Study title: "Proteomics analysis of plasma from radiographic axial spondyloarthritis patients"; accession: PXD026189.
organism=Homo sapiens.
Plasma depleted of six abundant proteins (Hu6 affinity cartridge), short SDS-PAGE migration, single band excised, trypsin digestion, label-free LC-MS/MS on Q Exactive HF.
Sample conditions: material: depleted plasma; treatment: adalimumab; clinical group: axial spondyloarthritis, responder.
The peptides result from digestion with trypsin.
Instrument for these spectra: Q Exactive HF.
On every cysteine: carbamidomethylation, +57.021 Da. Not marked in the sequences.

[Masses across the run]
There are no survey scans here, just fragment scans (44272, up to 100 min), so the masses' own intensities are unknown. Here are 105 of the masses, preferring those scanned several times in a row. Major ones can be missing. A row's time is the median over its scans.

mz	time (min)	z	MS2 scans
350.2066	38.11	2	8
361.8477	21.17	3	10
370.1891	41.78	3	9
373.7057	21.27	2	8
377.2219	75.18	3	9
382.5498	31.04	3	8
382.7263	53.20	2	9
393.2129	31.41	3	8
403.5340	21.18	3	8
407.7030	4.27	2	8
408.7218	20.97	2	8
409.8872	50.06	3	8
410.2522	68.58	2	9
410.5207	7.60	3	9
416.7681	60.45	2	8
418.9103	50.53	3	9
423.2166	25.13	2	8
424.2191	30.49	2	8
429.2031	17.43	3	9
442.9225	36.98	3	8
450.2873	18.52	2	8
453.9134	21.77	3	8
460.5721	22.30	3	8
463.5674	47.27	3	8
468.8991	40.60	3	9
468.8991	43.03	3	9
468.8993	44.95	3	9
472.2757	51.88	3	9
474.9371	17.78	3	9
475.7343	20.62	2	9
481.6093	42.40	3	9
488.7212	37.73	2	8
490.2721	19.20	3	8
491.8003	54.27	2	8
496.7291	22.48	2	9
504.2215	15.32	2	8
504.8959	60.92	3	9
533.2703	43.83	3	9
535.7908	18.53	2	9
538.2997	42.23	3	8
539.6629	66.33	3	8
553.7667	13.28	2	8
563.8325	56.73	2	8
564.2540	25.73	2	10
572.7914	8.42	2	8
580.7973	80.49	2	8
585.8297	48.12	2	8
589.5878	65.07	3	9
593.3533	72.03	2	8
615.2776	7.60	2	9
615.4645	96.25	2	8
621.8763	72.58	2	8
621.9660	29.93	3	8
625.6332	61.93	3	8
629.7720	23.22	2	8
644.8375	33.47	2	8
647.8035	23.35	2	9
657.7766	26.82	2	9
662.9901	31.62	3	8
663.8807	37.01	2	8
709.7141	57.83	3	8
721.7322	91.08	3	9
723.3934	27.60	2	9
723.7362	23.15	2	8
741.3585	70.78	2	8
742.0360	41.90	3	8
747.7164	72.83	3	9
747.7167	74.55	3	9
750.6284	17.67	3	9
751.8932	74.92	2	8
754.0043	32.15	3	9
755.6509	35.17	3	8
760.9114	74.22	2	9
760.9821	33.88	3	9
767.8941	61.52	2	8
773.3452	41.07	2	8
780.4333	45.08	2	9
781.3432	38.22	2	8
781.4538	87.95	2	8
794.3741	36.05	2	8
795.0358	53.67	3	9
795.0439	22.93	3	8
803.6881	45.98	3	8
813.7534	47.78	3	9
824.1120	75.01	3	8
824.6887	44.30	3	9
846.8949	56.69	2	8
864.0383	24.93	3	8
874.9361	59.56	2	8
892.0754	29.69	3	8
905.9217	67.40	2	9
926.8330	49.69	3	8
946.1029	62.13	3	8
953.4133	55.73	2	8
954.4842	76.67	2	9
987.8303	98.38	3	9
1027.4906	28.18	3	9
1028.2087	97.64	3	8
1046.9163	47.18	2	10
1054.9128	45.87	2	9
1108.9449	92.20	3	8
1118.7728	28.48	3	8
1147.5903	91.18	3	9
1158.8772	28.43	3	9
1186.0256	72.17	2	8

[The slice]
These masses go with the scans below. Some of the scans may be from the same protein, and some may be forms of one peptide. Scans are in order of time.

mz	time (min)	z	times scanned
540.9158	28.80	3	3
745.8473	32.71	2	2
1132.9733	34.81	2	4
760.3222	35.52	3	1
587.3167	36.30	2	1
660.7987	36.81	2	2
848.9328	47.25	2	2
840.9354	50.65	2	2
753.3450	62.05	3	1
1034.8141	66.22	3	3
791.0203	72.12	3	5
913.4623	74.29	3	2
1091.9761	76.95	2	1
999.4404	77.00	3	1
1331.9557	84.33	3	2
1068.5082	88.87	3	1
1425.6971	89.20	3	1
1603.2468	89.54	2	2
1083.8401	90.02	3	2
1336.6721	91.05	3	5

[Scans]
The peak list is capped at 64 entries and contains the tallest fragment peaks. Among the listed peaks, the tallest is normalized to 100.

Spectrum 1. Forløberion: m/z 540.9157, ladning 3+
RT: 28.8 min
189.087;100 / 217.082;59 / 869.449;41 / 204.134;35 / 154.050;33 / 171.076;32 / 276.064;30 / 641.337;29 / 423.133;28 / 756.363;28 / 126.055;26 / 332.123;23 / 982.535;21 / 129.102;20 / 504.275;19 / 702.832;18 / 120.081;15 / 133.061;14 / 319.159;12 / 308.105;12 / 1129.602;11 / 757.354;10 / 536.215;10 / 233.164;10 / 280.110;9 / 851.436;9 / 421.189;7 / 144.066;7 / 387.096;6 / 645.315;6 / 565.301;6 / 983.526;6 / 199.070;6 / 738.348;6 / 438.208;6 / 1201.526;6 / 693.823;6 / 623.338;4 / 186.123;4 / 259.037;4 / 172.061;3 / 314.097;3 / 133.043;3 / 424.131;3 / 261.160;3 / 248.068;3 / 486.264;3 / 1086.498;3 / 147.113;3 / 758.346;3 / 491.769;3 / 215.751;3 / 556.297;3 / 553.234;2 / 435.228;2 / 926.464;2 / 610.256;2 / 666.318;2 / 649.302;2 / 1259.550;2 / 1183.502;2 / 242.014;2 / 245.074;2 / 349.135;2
Interpreted peaks: y1 +K (147.113); y2 +G (204.134); y3 +D (319.159); y5 +GK (504.275); y6 +H (641.337); y7 +D (756.363); y8 +L (869.449); y8++ (435.228); y9 +I (982.535); y9++ (491.769); y10 +F (1129.602); y10++ (565.301); y11++ +C (645.315); y12++ +D (702.832); b2 +SE (217.082); y1-H2O (129.102); y2-H2O (186.123); y5-H2O (486.264); y7-H2O (738.348); y8-H2O (851.436); y10-H2O++ (556.297); y12-H2O++ (693.823); y13-H2O++ (758.346); b2-H2O (199.070); b3-H2O (314.097); a2 (189.087); int. FI-CO (233.164); int. DC-CO (248.068); int. FI (261.160); int. DC (276.064); int. CF-CO (280.110); int. CF (308.105); int. CFI (421.189); int. DCF (423.133); int. DHGK (438.208); int. DCFI (536.215); immonium F (120.081); immonium C(cam) (133.043)
Candidate sequences:
1. SEDCFILDHGKDGK: secure, 99%

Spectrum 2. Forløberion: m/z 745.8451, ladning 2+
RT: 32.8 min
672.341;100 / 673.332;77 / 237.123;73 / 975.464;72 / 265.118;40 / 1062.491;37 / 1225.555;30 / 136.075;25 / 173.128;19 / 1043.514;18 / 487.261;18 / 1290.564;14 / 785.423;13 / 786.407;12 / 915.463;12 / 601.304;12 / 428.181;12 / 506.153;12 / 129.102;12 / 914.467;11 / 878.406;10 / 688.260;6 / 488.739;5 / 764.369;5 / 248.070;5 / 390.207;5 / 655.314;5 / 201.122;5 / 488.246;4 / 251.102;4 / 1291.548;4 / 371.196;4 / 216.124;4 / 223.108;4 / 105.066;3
Interpreted peaks: y3 +QSR (390.207); y6 +PGQ (672.341); y7 +I (785.423); y8 +E (914.467); y9 +Q(deam) (1043.514); y11 +SC (1290.564); b2 +SI (201.122); y6-NH3 (655.314); b6-H2O (688.260); a2 (173.128); int. SCQ(deam)E (506.153); y8 13C (915.463)
Candidate sequences:
1. SISCQ(deam)EIPGQQSR: outside chance, 35%

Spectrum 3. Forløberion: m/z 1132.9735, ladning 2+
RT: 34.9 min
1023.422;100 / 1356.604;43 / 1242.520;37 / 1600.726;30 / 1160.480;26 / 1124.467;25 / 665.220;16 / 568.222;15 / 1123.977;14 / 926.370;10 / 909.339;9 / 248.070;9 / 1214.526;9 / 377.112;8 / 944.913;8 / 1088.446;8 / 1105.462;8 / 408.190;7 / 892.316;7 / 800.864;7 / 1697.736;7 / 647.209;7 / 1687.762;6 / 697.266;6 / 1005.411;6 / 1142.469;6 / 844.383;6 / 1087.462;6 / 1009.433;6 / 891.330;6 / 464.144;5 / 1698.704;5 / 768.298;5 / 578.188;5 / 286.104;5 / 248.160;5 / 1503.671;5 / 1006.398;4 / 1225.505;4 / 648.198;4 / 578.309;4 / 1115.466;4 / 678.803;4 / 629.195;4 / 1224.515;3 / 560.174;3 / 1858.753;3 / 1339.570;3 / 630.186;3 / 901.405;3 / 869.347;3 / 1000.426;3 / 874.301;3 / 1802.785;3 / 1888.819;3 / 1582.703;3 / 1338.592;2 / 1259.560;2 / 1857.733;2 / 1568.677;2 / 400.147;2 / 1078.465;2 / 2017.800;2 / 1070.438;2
Interpreted peaks: y2 +TK (248.160); y3 +C (408.190); y4 +C (568.222); y5 +E (697.266); y6 +A (768.298); y7 +T (869.347); y8 +G (926.370); y9 +P (1023.422); y10 +H (1160.480); y11 +V (1259.560); y12 +P (1356.604); y12++ (678.803); y13 +F (1503.671); y14 +P (1600.726); y14++ (800.864); y15 +S (1687.762); y15++ (844.383); y16++ +N (901.405); y17 +S (1888.819); y17++ (944.913); y18++ +E (1009.433); b2 +SC (248.070); b3 +E (377.112); b4 +S (464.144); b5 +N (578.188); b6 +S (665.220); b8 +PF (909.339); b9 +P (1006.398); b10 +V (1105.462); b11 +H (1242.520); b12 +P (1339.570); b15 +GTA (1568.677); b16 +E (1697.736); b17 +C (1857.733); b18 +C (2017.800); y9-H2O (1005.411); y10-H2O (1142.469); y12-H2O (1338.592); y14-H2O (1582.703); y18-H2O++ (1000.426); b5-H2O (560.174); b6-H2O (647.209); b6-NH3 (648.198); b8-H2O (891.330); b8-NH3 (892.316); b10-H2O (1087.462); b10-NH3 (1088.446); b11-H2O (1224.515); b11-NH3 (1225.505); a11 (1214.526); prec-H2O++ (1123.977); prec-NH3++ (1124.467); int. PFPVH (578.309)
Candidate sequences:
1. SCESNSPFPVHPGTAECCTK: secure, 99%

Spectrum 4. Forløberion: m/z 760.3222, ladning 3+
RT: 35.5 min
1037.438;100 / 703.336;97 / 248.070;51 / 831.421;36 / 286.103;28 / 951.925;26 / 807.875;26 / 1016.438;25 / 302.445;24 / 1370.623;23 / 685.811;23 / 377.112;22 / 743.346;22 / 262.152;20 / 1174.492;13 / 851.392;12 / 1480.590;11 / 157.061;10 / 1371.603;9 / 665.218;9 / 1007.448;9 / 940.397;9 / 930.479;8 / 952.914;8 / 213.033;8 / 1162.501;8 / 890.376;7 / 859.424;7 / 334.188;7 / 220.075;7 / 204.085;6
Interpreted peaks: y8 (940.397); y9 +P (1037.438); y10 +H (1174.492); y12 +PV (1370.623); y12++ (685.811); y14++ +PF (807.875); y15++ +S (851.392); y17++ +SN (951.925); y18++ +E (1016.438); b2 +SC (248.070); b3 +E (377.112); b6 +SNS (665.218); y18-H2O++ (1007.448); a2 (220.075); int. PVH (334.188)
Candidate sequences:
1. SCESNSPFPVHPGTAE(me)CCTK: outside chance, 35%

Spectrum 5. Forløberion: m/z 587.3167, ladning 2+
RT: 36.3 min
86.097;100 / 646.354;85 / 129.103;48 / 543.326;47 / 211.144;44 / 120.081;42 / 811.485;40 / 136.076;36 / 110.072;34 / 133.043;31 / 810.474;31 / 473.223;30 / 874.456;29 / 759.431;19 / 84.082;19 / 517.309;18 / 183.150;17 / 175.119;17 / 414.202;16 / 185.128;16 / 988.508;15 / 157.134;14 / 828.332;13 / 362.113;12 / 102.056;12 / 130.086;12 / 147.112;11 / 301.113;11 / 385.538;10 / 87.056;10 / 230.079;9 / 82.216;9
Interpreted peaks: none made
Candidate sequences: none found

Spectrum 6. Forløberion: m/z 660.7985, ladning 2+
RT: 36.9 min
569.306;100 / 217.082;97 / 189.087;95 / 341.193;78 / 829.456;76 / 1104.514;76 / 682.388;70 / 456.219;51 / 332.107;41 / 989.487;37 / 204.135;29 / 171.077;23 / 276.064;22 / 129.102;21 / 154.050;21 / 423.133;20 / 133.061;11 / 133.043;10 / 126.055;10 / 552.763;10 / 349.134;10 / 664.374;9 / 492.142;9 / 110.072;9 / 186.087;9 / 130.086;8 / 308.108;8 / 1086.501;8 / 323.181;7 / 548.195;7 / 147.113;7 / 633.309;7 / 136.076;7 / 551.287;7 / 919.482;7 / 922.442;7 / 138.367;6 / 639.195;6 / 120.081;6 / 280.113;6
Against scan 1, the neutral mass is about 300.14 Da lighter. The peaks in common include scan 1's b2, y1 and y2. Moved by the same mass: scan 1's y6 to 341.193 (y3 here), y7 to 456.219 (y4 here), y8 to 569.306 (y5 here), y9 to 682.388 (y6 here), y10 to 829.456 (y7 here).
Interpreted peaks: y1 +K (147.113); y2 +G (204.135); y3 +H (341.193); y4 +D (456.219); y5 +L (569.306); y6 +I (682.388); y7 +F (829.456); y8 +C (989.487); y9 +D (1104.514); y9++ (552.763); b2 +SE (217.082); b3 +D (332.107); b4 +C (492.142); y1-H2O (129.102); y1-NH3 (130.086); y3-H2O (323.181); y6-H2O (664.374); y9-H2O (1086.501); a2 (189.087); int. DC (276.064); int. CF-CO (280.113); int. CF (308.108); int. DCF (423.133); immonium H (110.072); immonium F (120.081); immonium C(cam) (133.043)
Candidate sequences:
1. SEDCFILDHGK: secure, 99%

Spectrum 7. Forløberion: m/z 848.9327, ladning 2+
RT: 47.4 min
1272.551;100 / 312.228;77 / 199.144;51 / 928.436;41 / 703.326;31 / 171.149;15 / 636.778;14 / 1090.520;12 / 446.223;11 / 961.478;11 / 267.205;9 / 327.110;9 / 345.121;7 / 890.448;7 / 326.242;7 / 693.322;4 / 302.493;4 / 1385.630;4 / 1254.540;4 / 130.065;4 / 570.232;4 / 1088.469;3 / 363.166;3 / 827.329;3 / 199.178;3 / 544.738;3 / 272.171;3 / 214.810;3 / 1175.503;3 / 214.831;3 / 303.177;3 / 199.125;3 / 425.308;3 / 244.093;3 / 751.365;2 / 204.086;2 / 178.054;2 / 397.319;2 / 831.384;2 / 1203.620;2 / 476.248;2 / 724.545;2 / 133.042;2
Interpreted peaks: y9 (1175.503); y10 +P (1272.551); y10++ (636.778); y11 +I (1385.630); y11++ (693.322); b2 +VV (199.144); b3 +I (312.228); b4 +I (425.308); y10-H2O (1254.540); a2 (171.149); a4 (397.319); int. VII (326.242); immonium C(cam) (133.042)
Candidate sequences:
1. VVIIPPHDDCTPRR, carrying a sodium ion in place of a proton (+21.982 Da) at an undetermined site: uncertain, 40%

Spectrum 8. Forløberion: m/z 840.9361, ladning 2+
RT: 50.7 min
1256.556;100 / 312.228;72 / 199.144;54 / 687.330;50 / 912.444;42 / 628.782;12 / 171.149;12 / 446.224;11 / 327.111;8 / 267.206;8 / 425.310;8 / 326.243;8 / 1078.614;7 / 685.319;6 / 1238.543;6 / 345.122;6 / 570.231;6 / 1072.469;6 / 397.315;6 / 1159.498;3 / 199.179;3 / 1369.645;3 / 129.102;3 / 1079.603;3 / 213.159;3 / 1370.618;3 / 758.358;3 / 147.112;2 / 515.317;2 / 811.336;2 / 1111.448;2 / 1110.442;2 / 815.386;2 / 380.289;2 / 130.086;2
Interpreted peaks: y1 +K (147.112); y4 +P(ox)GE (446.224); y7 +PGS (687.330); y8 +A (758.358); y9 +G (815.386); y10 +P (912.444); y11 +C (1072.469); y12 +S (1159.498); y13 +P (1256.556); y13++ (628.782); y14 +L (1369.645); y14++ (685.319); b2 +VV (199.144); b3 +L (312.228); b4 +L (425.310); y1-H2O (129.102); y1-NH3 (130.086); y13-H2O (1238.543); a2 (171.149); a4 (397.315); int. VL (213.159); int. VLL (326.243); int. PSC-H2O (327.111); int. PSC (345.122); int. PSCPGA (570.231)
Candidate sequences:
1. VVLLPSCPGAPGSP(ox)GEK: favoured, 70%

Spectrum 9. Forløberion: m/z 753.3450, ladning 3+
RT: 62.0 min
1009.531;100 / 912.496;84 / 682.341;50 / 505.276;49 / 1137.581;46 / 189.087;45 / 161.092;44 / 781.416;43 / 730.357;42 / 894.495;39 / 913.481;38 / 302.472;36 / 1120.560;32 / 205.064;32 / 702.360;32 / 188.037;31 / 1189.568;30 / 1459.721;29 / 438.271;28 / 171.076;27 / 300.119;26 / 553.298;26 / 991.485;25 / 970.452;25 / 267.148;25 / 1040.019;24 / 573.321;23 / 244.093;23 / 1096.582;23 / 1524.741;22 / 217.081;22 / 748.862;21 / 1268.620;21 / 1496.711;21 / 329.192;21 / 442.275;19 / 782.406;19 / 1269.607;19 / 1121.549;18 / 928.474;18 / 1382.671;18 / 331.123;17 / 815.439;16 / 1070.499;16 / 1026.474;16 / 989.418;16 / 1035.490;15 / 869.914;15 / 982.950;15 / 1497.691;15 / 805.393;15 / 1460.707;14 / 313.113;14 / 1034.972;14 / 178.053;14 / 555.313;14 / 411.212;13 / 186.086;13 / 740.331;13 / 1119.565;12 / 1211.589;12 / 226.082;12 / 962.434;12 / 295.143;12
Interpreted peaks: y3 +YKK (438.271); y4 +D (553.298); y5 +E (682.341); y6 +V (781.416); y7 +L (894.495); y8 +D (1009.531); y9 +Q (1137.581); y10 +M (1268.620); y11 +N (1382.671); y12 +N (1496.711); y12++ (748.862); y13++ +L (805.393); y14++ +E (869.914); y16++ +NS (970.452); y17++ +Q(deam) (1034.972); b2 +TS (189.087); b9 (989.418); y9-H2O (1119.565); y9-NH3 (1120.560); y12-NH3++ (740.331); y17-NH3++ (1026.474); b2-H2O (171.076); b3-H2O (300.119); a2 (161.092); int. SQ(deam) (217.081); int. Q(deam)N (244.093); int. SQ(deam)N-H2O (313.113); int. SQ(deam)N (331.123)
Candidate sequences:
1. TSQ(deam)NSELNNMQDLVEDYKK isolated at M+1: favoured, 80%
2. TSQN(deam)SELNNMQDLVEDYKK isolated at M+1: outside chance, 5%

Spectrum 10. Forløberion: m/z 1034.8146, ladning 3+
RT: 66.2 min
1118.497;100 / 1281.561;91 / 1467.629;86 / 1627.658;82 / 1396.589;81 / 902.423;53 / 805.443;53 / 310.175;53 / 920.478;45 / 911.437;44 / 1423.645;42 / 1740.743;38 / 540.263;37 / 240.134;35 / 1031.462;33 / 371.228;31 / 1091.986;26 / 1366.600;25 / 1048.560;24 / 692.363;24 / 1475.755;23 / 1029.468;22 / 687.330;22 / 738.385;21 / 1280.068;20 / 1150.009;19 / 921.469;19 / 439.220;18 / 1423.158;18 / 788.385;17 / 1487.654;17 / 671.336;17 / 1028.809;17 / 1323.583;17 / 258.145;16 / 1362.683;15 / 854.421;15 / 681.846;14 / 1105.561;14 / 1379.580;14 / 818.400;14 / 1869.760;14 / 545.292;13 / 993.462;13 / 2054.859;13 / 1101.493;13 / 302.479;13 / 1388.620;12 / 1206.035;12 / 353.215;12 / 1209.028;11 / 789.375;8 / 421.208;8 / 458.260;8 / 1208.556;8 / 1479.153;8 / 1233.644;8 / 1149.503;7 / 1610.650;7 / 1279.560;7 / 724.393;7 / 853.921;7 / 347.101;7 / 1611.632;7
Interpreted peaks: y2 +YK (310.175); y3 +E (439.220); y4 +T (540.263); y5 +F (687.330); y6 +T (788.385); y7 +N (902.423); y8 +E (1031.462); y9 +S (1118.497); y10 +Y (1281.561); y11 +D (1396.589); y12 +A (1467.629); y13 +C (1627.658); y14 +L (1740.743); y15 +E (1869.760); y17 +GQ (2054.859); y18++ +K (1091.986); y19++ +D (1149.503); y20++ +I (1206.035); y21++ +F (1279.560); y23++ +SS (1366.600); y24++ +L (1423.158); y25++ +E (1487.654); b2 +KE (258.145); b3 +L (371.228); b4 +S (458.260); b5 +S (545.292); b6 +F (692.363); b7 +I (805.443); b8 +D (920.478); b9 +K (1048.560); b11 +GQ (1233.644); b12 +E (1362.683); b12++ (681.846); b13 +L (1475.755); b13++ (738.385); b14++ +C (818.400); b15++ +A (853.921); b16++ +D (911.437); b21++ (1208.556); y3-H2O (421.208); y11-NH3 (1379.580); y13-NH3 (1610.650); y25-NH3++ (1479.153); b2-H2O (240.134); b3-H2O (353.215); b23-H2O++ (1323.583); b24-NH3++ (1388.620); prec-H2O+++ (1028.809); int. CAD (347.101); y19++ 13C (1150.009); y21++ 13C (1280.068)
Candidate sequences:
1. KELSSFIDKGQELCADYSENTFTEYK: secure, 99%

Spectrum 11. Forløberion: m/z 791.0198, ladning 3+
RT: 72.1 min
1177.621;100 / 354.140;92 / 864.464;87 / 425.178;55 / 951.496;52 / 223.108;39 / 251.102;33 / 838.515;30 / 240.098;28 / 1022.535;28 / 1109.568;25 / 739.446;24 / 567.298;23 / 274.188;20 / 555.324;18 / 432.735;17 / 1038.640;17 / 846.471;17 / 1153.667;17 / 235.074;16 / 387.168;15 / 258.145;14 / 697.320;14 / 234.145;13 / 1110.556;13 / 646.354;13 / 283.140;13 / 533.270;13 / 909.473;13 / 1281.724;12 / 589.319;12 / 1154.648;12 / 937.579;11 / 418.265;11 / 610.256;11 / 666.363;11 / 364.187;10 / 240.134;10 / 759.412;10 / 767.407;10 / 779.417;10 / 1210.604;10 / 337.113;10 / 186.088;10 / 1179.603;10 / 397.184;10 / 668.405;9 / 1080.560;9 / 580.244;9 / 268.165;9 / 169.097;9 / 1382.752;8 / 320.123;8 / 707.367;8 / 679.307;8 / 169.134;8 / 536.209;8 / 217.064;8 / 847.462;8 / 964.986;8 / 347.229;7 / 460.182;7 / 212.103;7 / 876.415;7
Interpreted peaks: y4 (567.298); y5 +V (666.363); y6 +T (767.407); y7 +P (864.464); y7++ (432.735); y8 +S (951.496); y9 +A (1022.535); y10 +S (1109.568); y11 +T (1210.604); b2 +SY (251.102); b3 +L (364.187); b6 +SM(ox)V (697.320); b5-H2O (580.244); b6-H2O (679.307); a2 (223.108)
Candidate sequences:
1. SYLSM(ox)VGSCCTSASPTVCFLK: secure, 99%

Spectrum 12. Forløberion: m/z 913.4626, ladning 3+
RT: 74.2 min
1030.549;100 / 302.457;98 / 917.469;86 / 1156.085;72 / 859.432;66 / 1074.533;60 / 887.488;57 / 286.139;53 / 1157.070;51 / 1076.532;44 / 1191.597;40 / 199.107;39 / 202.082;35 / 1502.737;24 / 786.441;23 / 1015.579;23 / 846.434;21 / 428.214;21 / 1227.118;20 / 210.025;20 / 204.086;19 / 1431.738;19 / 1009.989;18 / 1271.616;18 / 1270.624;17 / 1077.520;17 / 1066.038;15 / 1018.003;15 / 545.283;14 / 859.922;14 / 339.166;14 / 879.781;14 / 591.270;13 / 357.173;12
Interpreted peaks: y7 (786.441); y8 +T (887.488); y9 +K (1015.579); y13 (1431.738); y17++ (859.432); y19++ +W(diox)V (1018.003); y20++ +L (1074.533); y21++ +Y (1156.085); y22++ +A (1191.597); y23++ +A (1227.118); y24++ +S (1270.624); b2 +TP (199.107); b3 +S (286.139); b4 +A (357.173); b5 +A (428.214); b6 +Y (591.270); y20-NH3++ (1066.038); b4-H2O (339.166)
Candidate sequences:
1. TPSAAYLW(diox)VGTGASEAEKTGAQELLR: uncertain, 40%

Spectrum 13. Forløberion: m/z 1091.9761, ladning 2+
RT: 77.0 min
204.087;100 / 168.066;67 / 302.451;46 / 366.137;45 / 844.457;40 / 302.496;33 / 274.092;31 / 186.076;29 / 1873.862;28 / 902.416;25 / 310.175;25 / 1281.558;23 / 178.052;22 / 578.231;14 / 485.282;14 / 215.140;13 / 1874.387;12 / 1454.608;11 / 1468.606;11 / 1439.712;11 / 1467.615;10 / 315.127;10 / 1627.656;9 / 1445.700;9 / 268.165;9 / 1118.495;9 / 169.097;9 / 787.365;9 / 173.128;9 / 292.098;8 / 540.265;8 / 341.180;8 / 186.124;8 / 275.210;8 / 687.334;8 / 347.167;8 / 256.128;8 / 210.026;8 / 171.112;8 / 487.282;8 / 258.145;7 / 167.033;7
Against scan 10, this peptide measures about 919.48 Da lighter. Recurring here: that scan's y2, y4, y5, y9, y12 and y13.
Interpreted peaks: y2 +YK (310.175); y4 +TE (540.265); y5 +F (687.334); y9 (1118.495); y12 +ADY (1467.615); y13 +C (1627.656); b2 +KG (186.124); b7 (787.365); b8 +D (902.416); b11 +YSE (1281.558); b2-NH3 (169.097); y12 13C (1468.606)
Candidate sequences:
1. KGQELCADYSENTFTEYK: probable, 90%

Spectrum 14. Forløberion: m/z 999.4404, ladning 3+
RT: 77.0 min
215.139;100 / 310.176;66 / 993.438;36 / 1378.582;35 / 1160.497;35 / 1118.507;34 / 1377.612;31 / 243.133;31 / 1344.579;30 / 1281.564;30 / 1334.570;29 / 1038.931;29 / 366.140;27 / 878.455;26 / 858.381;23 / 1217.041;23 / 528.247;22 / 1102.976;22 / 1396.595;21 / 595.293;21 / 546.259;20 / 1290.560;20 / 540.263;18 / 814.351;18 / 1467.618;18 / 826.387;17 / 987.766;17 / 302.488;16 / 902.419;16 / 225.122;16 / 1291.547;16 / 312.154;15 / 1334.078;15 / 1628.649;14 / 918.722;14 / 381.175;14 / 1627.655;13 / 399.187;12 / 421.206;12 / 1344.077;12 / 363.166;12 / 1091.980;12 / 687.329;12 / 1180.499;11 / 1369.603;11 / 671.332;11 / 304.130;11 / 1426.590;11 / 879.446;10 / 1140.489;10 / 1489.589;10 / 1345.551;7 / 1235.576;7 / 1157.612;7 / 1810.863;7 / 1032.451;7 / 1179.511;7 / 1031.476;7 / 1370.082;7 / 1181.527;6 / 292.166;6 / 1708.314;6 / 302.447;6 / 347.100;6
Against scan 10, the neutral mass is about 106.12 Da lighter. Shared peaks include that scan's y5, y7, y8, y9, y10, y11, y12 and y13. Shifted by that mass, divided by the ion's charge: that scan's b16++ to 858.381 (b15++ here), y18++ to 1038.931 (y17++ here).
Interpreted peaks: y2 +YK (310.176); y4 +TE (540.263); y5 +F (687.329); y7 +NT (902.419); y8 +E (1031.476); y9 +S (1118.507); y10 +Y (1281.564); y11 +D (1396.595); y12 +A (1467.618); y13 +C (1627.655); y17++ (1038.931); y18++ +K (1102.976); y19++ +D (1160.497); y20++ +I (1217.041); y21++ +F (1290.560); y22++ +S (1334.078); y23++ +S (1377.612); b2 +EL (243.133); b15++ (858.381); b23++ (1344.077); y2-H2O (292.166); y3-H2O (421.206); y11-H2O (1378.582); b2-H2O (225.122); b3-H2O (312.154); b4-H2O (399.187); b5-H2O (546.259); a2 (215.139); prec-H2O+++ (993.438); int. CAD (347.100); int. NTF (363.166); y22++ 13C (1334.570); b23++ 13C (1344.579); y13 13C (1628.649)
Candidate sequences:
1. ELSSFIDKGQELCADYSENTFTEYK, carrying a sodium ion in place of a proton (+21.982 Da) at an undetermined site: probable, 90%

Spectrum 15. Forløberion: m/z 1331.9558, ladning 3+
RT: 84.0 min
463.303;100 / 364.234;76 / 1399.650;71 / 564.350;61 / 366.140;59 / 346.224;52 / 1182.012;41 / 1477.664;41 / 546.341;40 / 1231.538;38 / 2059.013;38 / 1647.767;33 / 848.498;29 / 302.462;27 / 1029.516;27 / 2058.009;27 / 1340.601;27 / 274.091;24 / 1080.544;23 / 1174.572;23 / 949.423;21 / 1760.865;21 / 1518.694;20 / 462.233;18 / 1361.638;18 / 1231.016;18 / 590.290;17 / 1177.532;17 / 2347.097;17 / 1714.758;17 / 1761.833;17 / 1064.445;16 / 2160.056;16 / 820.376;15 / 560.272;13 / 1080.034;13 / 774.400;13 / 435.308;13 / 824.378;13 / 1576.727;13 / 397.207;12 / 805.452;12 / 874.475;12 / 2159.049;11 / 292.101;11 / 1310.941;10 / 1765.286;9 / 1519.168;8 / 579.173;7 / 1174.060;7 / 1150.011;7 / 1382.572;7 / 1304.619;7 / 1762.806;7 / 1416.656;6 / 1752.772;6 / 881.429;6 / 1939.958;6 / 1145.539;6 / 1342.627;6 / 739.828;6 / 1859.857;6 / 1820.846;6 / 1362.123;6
Interpreted peaks: y21++ (1145.539); y22 +G (2347.097); y22++ (1174.060); y25++ +QCY (1399.650); y27++ +GV (1477.664); y33++ (1762.806); b15 (1647.767)
Candidate sequences:
1. LQVEPAVDTSGVQCYGPGIEGQGVFREATTEFSVDAR with an aluminium ion in place of three protons (+23.958 Da) (unlocalised): uncertain, 40%

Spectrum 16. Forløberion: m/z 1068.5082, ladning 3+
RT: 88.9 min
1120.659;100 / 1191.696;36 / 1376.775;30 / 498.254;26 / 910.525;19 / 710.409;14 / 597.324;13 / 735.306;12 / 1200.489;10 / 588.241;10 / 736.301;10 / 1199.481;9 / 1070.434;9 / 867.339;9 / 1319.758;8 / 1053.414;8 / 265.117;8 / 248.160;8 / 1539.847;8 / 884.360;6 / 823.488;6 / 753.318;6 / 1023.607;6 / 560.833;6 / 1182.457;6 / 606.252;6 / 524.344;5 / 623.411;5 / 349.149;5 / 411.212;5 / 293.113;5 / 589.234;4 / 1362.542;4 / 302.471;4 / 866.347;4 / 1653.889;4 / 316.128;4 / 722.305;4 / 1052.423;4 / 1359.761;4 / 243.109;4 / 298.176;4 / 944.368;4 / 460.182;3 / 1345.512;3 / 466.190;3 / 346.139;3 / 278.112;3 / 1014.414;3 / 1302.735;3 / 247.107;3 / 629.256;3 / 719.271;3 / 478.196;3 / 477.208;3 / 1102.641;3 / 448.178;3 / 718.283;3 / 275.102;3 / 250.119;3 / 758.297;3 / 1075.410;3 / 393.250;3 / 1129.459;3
Interpreted peaks: y2 +TK (248.160); y4 +SY (498.254); y5 +V (597.324); y6 +L (710.409); y7 +L (823.488); y8 +S (910.525); y9 +L (1023.607); y10 +P (1120.659); y10++ (560.833); y11 +A (1191.696); y12 +Q (1319.758); y13 +G (1376.775); y14 +Y (1539.847); y15 +N (1653.889); b2 +EY (293.113); b4 +AN (478.196); b5 +Q (606.252); b6 +F (753.318); b7 +M (884.360); b8 +W (1070.434); b9 +E (1199.481); b10 +Y (1362.542); y10-H2O (1102.641); y12-NH3 (1302.735); y13-NH3 (1359.761); b2-H2O (275.102); b3-H2O (346.139); b4-H2O (460.182); b5-H2O (588.241); b6-H2O (735.306); b7-H2O (866.347); b7-NH3 (867.339); b8-H2O (1052.423); b8-NH3 (1053.414); b9-NH3 (1182.457); b10-NH3 (1345.512); a2 (265.117); int. NQ (243.109); int. NY-CO (250.119); int. NY (278.112); int. PLS (298.176); int. WE (316.128); int. YAN (349.149); int. YSTN (466.190); int. YANQ (477.208); int. PLSLL (524.344); int. PLSLLV (623.411); b9 13C (1200.489)
Candidate sequences:
1. EYANQFMWEYSTNYGQAPLSLLVSYTK: secure, 99%

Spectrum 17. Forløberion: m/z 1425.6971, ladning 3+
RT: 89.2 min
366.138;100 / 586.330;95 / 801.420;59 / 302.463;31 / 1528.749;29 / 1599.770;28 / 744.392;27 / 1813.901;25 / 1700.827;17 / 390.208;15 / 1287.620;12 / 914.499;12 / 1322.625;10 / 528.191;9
Interpreted peaks: y3 +QSR (390.208); y5 +PV (586.330); y7 +GT (744.392); y8 +G (801.420); y9 +L (914.499); y12 +DEE (1287.620); y14 +QL (1528.749); y15 +A (1599.770); y16 +T (1700.827); y17 +L (1813.901)
Candidate sequences:
1. QGQ(deam)IIYNWQGAQSTQDEVAASAILTAQLDEELGGTPVQSR isolated at M+1: outside chance, 25%
2. Q(deam)GQIIYNWQGAQSTQDEVAASAILTAQLDEELGGTPVQSR isolated at M+1: outside chance, 5%
3. QGQ(deam)IIYNWQ(deam)GAQSTQDEVAASAILTAQLDEELGGTPVQSR: outside chance, 5%

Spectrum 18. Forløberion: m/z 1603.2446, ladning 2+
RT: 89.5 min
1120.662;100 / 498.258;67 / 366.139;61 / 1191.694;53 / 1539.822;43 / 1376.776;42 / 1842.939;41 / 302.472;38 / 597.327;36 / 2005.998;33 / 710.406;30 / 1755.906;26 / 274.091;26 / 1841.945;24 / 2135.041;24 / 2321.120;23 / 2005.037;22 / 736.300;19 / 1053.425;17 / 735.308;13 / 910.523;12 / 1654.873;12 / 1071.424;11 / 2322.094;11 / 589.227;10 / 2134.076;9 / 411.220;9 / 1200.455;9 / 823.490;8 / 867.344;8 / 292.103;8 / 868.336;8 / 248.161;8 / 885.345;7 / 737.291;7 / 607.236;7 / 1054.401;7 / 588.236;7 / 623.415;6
Relative to scan 16, the neutral mass is about 1.97 Da heavier. The peaks in common include that scan's y5, y6, y7, y8, y10, y11, y13 and y14.
Interpreted peaks: y2 +TK (248.161); y3 +Y (411.220); y4 +S (498.258); y5 +V (597.327); y6 +L (710.406); y7 +L (823.490); y8 +S (910.523); y10 +PL (1120.662); y11 +A (1191.694); y13 +GQ (1376.776); y14 +Y (1539.822); y15 +N(deam) (1654.873); y16 +T (1755.906); y17 +S (1842.939); y18 +Y (2005.998); y19 +E (2135.041); y20 +W (2321.120); b5 (607.236); b7 +FM (885.345); b8 +W (1071.424); b9 +E (1200.455); b5-H2O (589.227); b6-H2O (736.300); b6-NH3 (737.291); b7-H2O (867.344); b8-H2O (1053.425); b8-NH3 (1054.401); int. PLSLLV (623.415)
Candidate sequences:
1. EYANQ(deam)FMWEYSTN(deam)YGQAPLSLLVSYTK: uncertain, 55%
2. EYAN(deam)QFMWEYSTN(deam)YGQAPLSLLVSYTK: outside chance, 35%
The fragments leave the site open.

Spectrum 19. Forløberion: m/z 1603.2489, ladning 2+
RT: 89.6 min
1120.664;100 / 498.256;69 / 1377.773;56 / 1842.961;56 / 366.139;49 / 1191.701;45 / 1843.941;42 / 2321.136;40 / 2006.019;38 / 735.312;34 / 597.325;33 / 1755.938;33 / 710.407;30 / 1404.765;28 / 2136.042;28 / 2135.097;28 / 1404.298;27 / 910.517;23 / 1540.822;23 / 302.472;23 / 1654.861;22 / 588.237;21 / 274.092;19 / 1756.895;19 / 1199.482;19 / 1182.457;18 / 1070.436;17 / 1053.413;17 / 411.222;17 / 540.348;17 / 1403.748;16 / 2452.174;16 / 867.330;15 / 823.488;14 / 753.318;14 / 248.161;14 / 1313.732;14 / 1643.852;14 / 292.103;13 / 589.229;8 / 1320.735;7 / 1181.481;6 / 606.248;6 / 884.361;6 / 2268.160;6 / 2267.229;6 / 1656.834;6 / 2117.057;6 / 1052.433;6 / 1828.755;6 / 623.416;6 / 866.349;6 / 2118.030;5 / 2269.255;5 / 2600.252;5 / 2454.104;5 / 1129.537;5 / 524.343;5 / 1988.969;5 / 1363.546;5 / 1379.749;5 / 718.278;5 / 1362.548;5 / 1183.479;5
Interpreted peaks: y2 +TK (248.161); y3 +Y (411.222); y4 +S (498.256); y5 +V (597.325); y6 +L (710.407); y7 +L (823.488); y8 +S (910.517); y10 +PL (1120.664); y11 +A (1191.701); y12 +Q(deam) (1320.735); y13 +G (1377.773); y14 +Y (1540.822); y15 +N (1654.861); y16 +T (1755.938); y17 +S (1842.961); y18 +Y (2006.019); y20 +WE (2321.136); y21 +M (2452.174); b5 (606.248); b6 +F (753.318); b7 +M (884.361); b8 +W (1070.436); b9 +E (1199.482); b10 +Y (1362.548); y18-NH3 (1988.969); y19-H2O (2117.057); y19-NH3 (2118.030); b5-H2O (588.237); b5-NH3 (589.229); b6-H2O (735.312); b7-H2O (866.349); b7-NH3 (867.330); b8-H2O (1052.433); b8-NH3 (1053.413); b9-H2O (1181.481); b9-NH3 (1182.457); int. PLSLL (524.343); int. PLSLLV (623.416); b10 13C (1363.546)
Candidate sequences:
1. EYANQFMWEYSTNYGQ(deam)APLSLLVSYTK isolated at M+1: probable, 90%

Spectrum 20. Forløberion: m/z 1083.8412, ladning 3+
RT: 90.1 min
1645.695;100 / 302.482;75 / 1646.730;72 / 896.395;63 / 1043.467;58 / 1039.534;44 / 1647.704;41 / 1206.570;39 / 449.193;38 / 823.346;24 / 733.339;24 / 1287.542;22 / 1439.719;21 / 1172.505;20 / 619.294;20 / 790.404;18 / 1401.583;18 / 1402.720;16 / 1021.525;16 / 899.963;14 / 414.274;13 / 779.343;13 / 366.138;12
Interpreted peaks: y3 +CNR (449.193); y5 +GL (619.294); y6 +N (733.339); y7 +Y (896.395); y8 +F (1043.467); y9 +E (1172.505); y11 +DN (1401.583); y13 +PF (1645.695); y13++ (823.346); b8 (790.404); b12 (1206.570)
Candidate sequences:
1. TAGYGINILGMDPLSTPFDNEFYNGLCNR: probable, 90%

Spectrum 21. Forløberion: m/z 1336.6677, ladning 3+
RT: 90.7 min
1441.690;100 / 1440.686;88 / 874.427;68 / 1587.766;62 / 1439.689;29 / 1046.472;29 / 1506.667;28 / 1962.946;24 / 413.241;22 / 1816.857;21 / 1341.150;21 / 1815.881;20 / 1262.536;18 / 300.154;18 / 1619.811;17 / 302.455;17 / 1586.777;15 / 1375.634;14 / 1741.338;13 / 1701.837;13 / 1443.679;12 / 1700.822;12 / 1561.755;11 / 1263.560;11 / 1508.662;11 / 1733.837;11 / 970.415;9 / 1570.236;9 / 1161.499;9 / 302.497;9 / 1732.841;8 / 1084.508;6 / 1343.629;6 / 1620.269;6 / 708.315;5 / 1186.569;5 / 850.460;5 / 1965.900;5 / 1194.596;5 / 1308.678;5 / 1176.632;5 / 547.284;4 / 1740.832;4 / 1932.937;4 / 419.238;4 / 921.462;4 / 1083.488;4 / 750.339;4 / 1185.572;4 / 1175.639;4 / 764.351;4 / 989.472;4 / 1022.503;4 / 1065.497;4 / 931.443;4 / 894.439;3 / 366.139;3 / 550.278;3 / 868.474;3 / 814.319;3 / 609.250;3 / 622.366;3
Interpreted peaks: none made
Candidate sequences: no peptide assigned

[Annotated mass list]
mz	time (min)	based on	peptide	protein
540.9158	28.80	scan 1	SEDCFILDHGKDGK	GSN
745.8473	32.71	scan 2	SISCQ(deam)EIPGQQSR (only a guess)	CFP, if the peptide is right
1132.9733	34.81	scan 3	SCESNSPFPVHPGTAECCTK	GC
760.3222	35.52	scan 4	SCESNSPFPVHPGTAE(me)CCTK (only a guess)	GC, if the peptide is right
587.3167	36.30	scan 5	unassigned	-
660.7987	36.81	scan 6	SEDCFILDHGK	GSN
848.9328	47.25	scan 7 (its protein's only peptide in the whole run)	VVIIPPHDDCTPRR plus a sodium ion in place of a proton (+21.982 Da), site not determined (only a guess)	SIPA1L1, if the peptide is right (rests on one peptide)
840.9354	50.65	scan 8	VVLLPSCPGAPGSP(ox)GEK (uncertain)	FCN3, if the peptide is right
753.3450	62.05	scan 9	TSQ(deam)NSELNNMQDLVEDYKK isolated at M+1 (uncertain)	KRT2 (or a close relative), a contaminant
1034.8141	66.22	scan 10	KELSSFIDKGQELCADYSENTFTEYK	GC
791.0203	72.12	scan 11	SYLSM(ox)VGSCCTSASPTVCFLK	GC
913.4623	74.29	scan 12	TPSAAYLW(diox)VGTGASEAEKTGAQELLR (only a guess)	GSN, if the peptide is right
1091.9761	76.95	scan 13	KGQELCADYSENTFTEYK	GC
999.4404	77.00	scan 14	ELSSFIDKGQELCADYSENTFTEYK and a sodium ion in place of a proton (+21.982 Da), position not fixed by the fragments	GC
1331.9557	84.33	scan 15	LQVEPAVDTSGVQCYGPGIEGQGVFREATTEFSVDAR with an aluminium ion in place of three protons (+23.958 Da); the site is not settled (only a guess)	FLNA, if the peptide is right
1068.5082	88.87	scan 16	EYANQFMWEYSTNYGQAPLSLLVSYTK	GC
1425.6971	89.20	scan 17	QGQ(deam)IIYNWQGAQSTQDEVAASAILTAQLDEELGGTPVQSR isolated at M+1 (only a guess)	GSN, if the peptide is right
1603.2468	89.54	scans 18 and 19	EYANQFMWEYSTNYGQ(deam)APLSLLVSYTK isolated at M+1	GC
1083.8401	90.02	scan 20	TAGYGINILGMDPLSTPFDNEFYNGLCNR	C9
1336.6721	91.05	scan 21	unassigned	-

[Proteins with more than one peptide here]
- Scans 1 and 6: 2 peptides of Gelsolin (GSN, P06396). These scans cover residues 328-341 of its 782 residues. Scans 12 and 17 may belong here too.
- Scans 3, 10, 11, 13, 14, 16, 18 and 19: 6 peptides of Vitamin D-binding protein (GC, P02774). These scans cover residues 95-114, 154-201 and 394-419 of its 474 residues. Scan 4 may belong here too.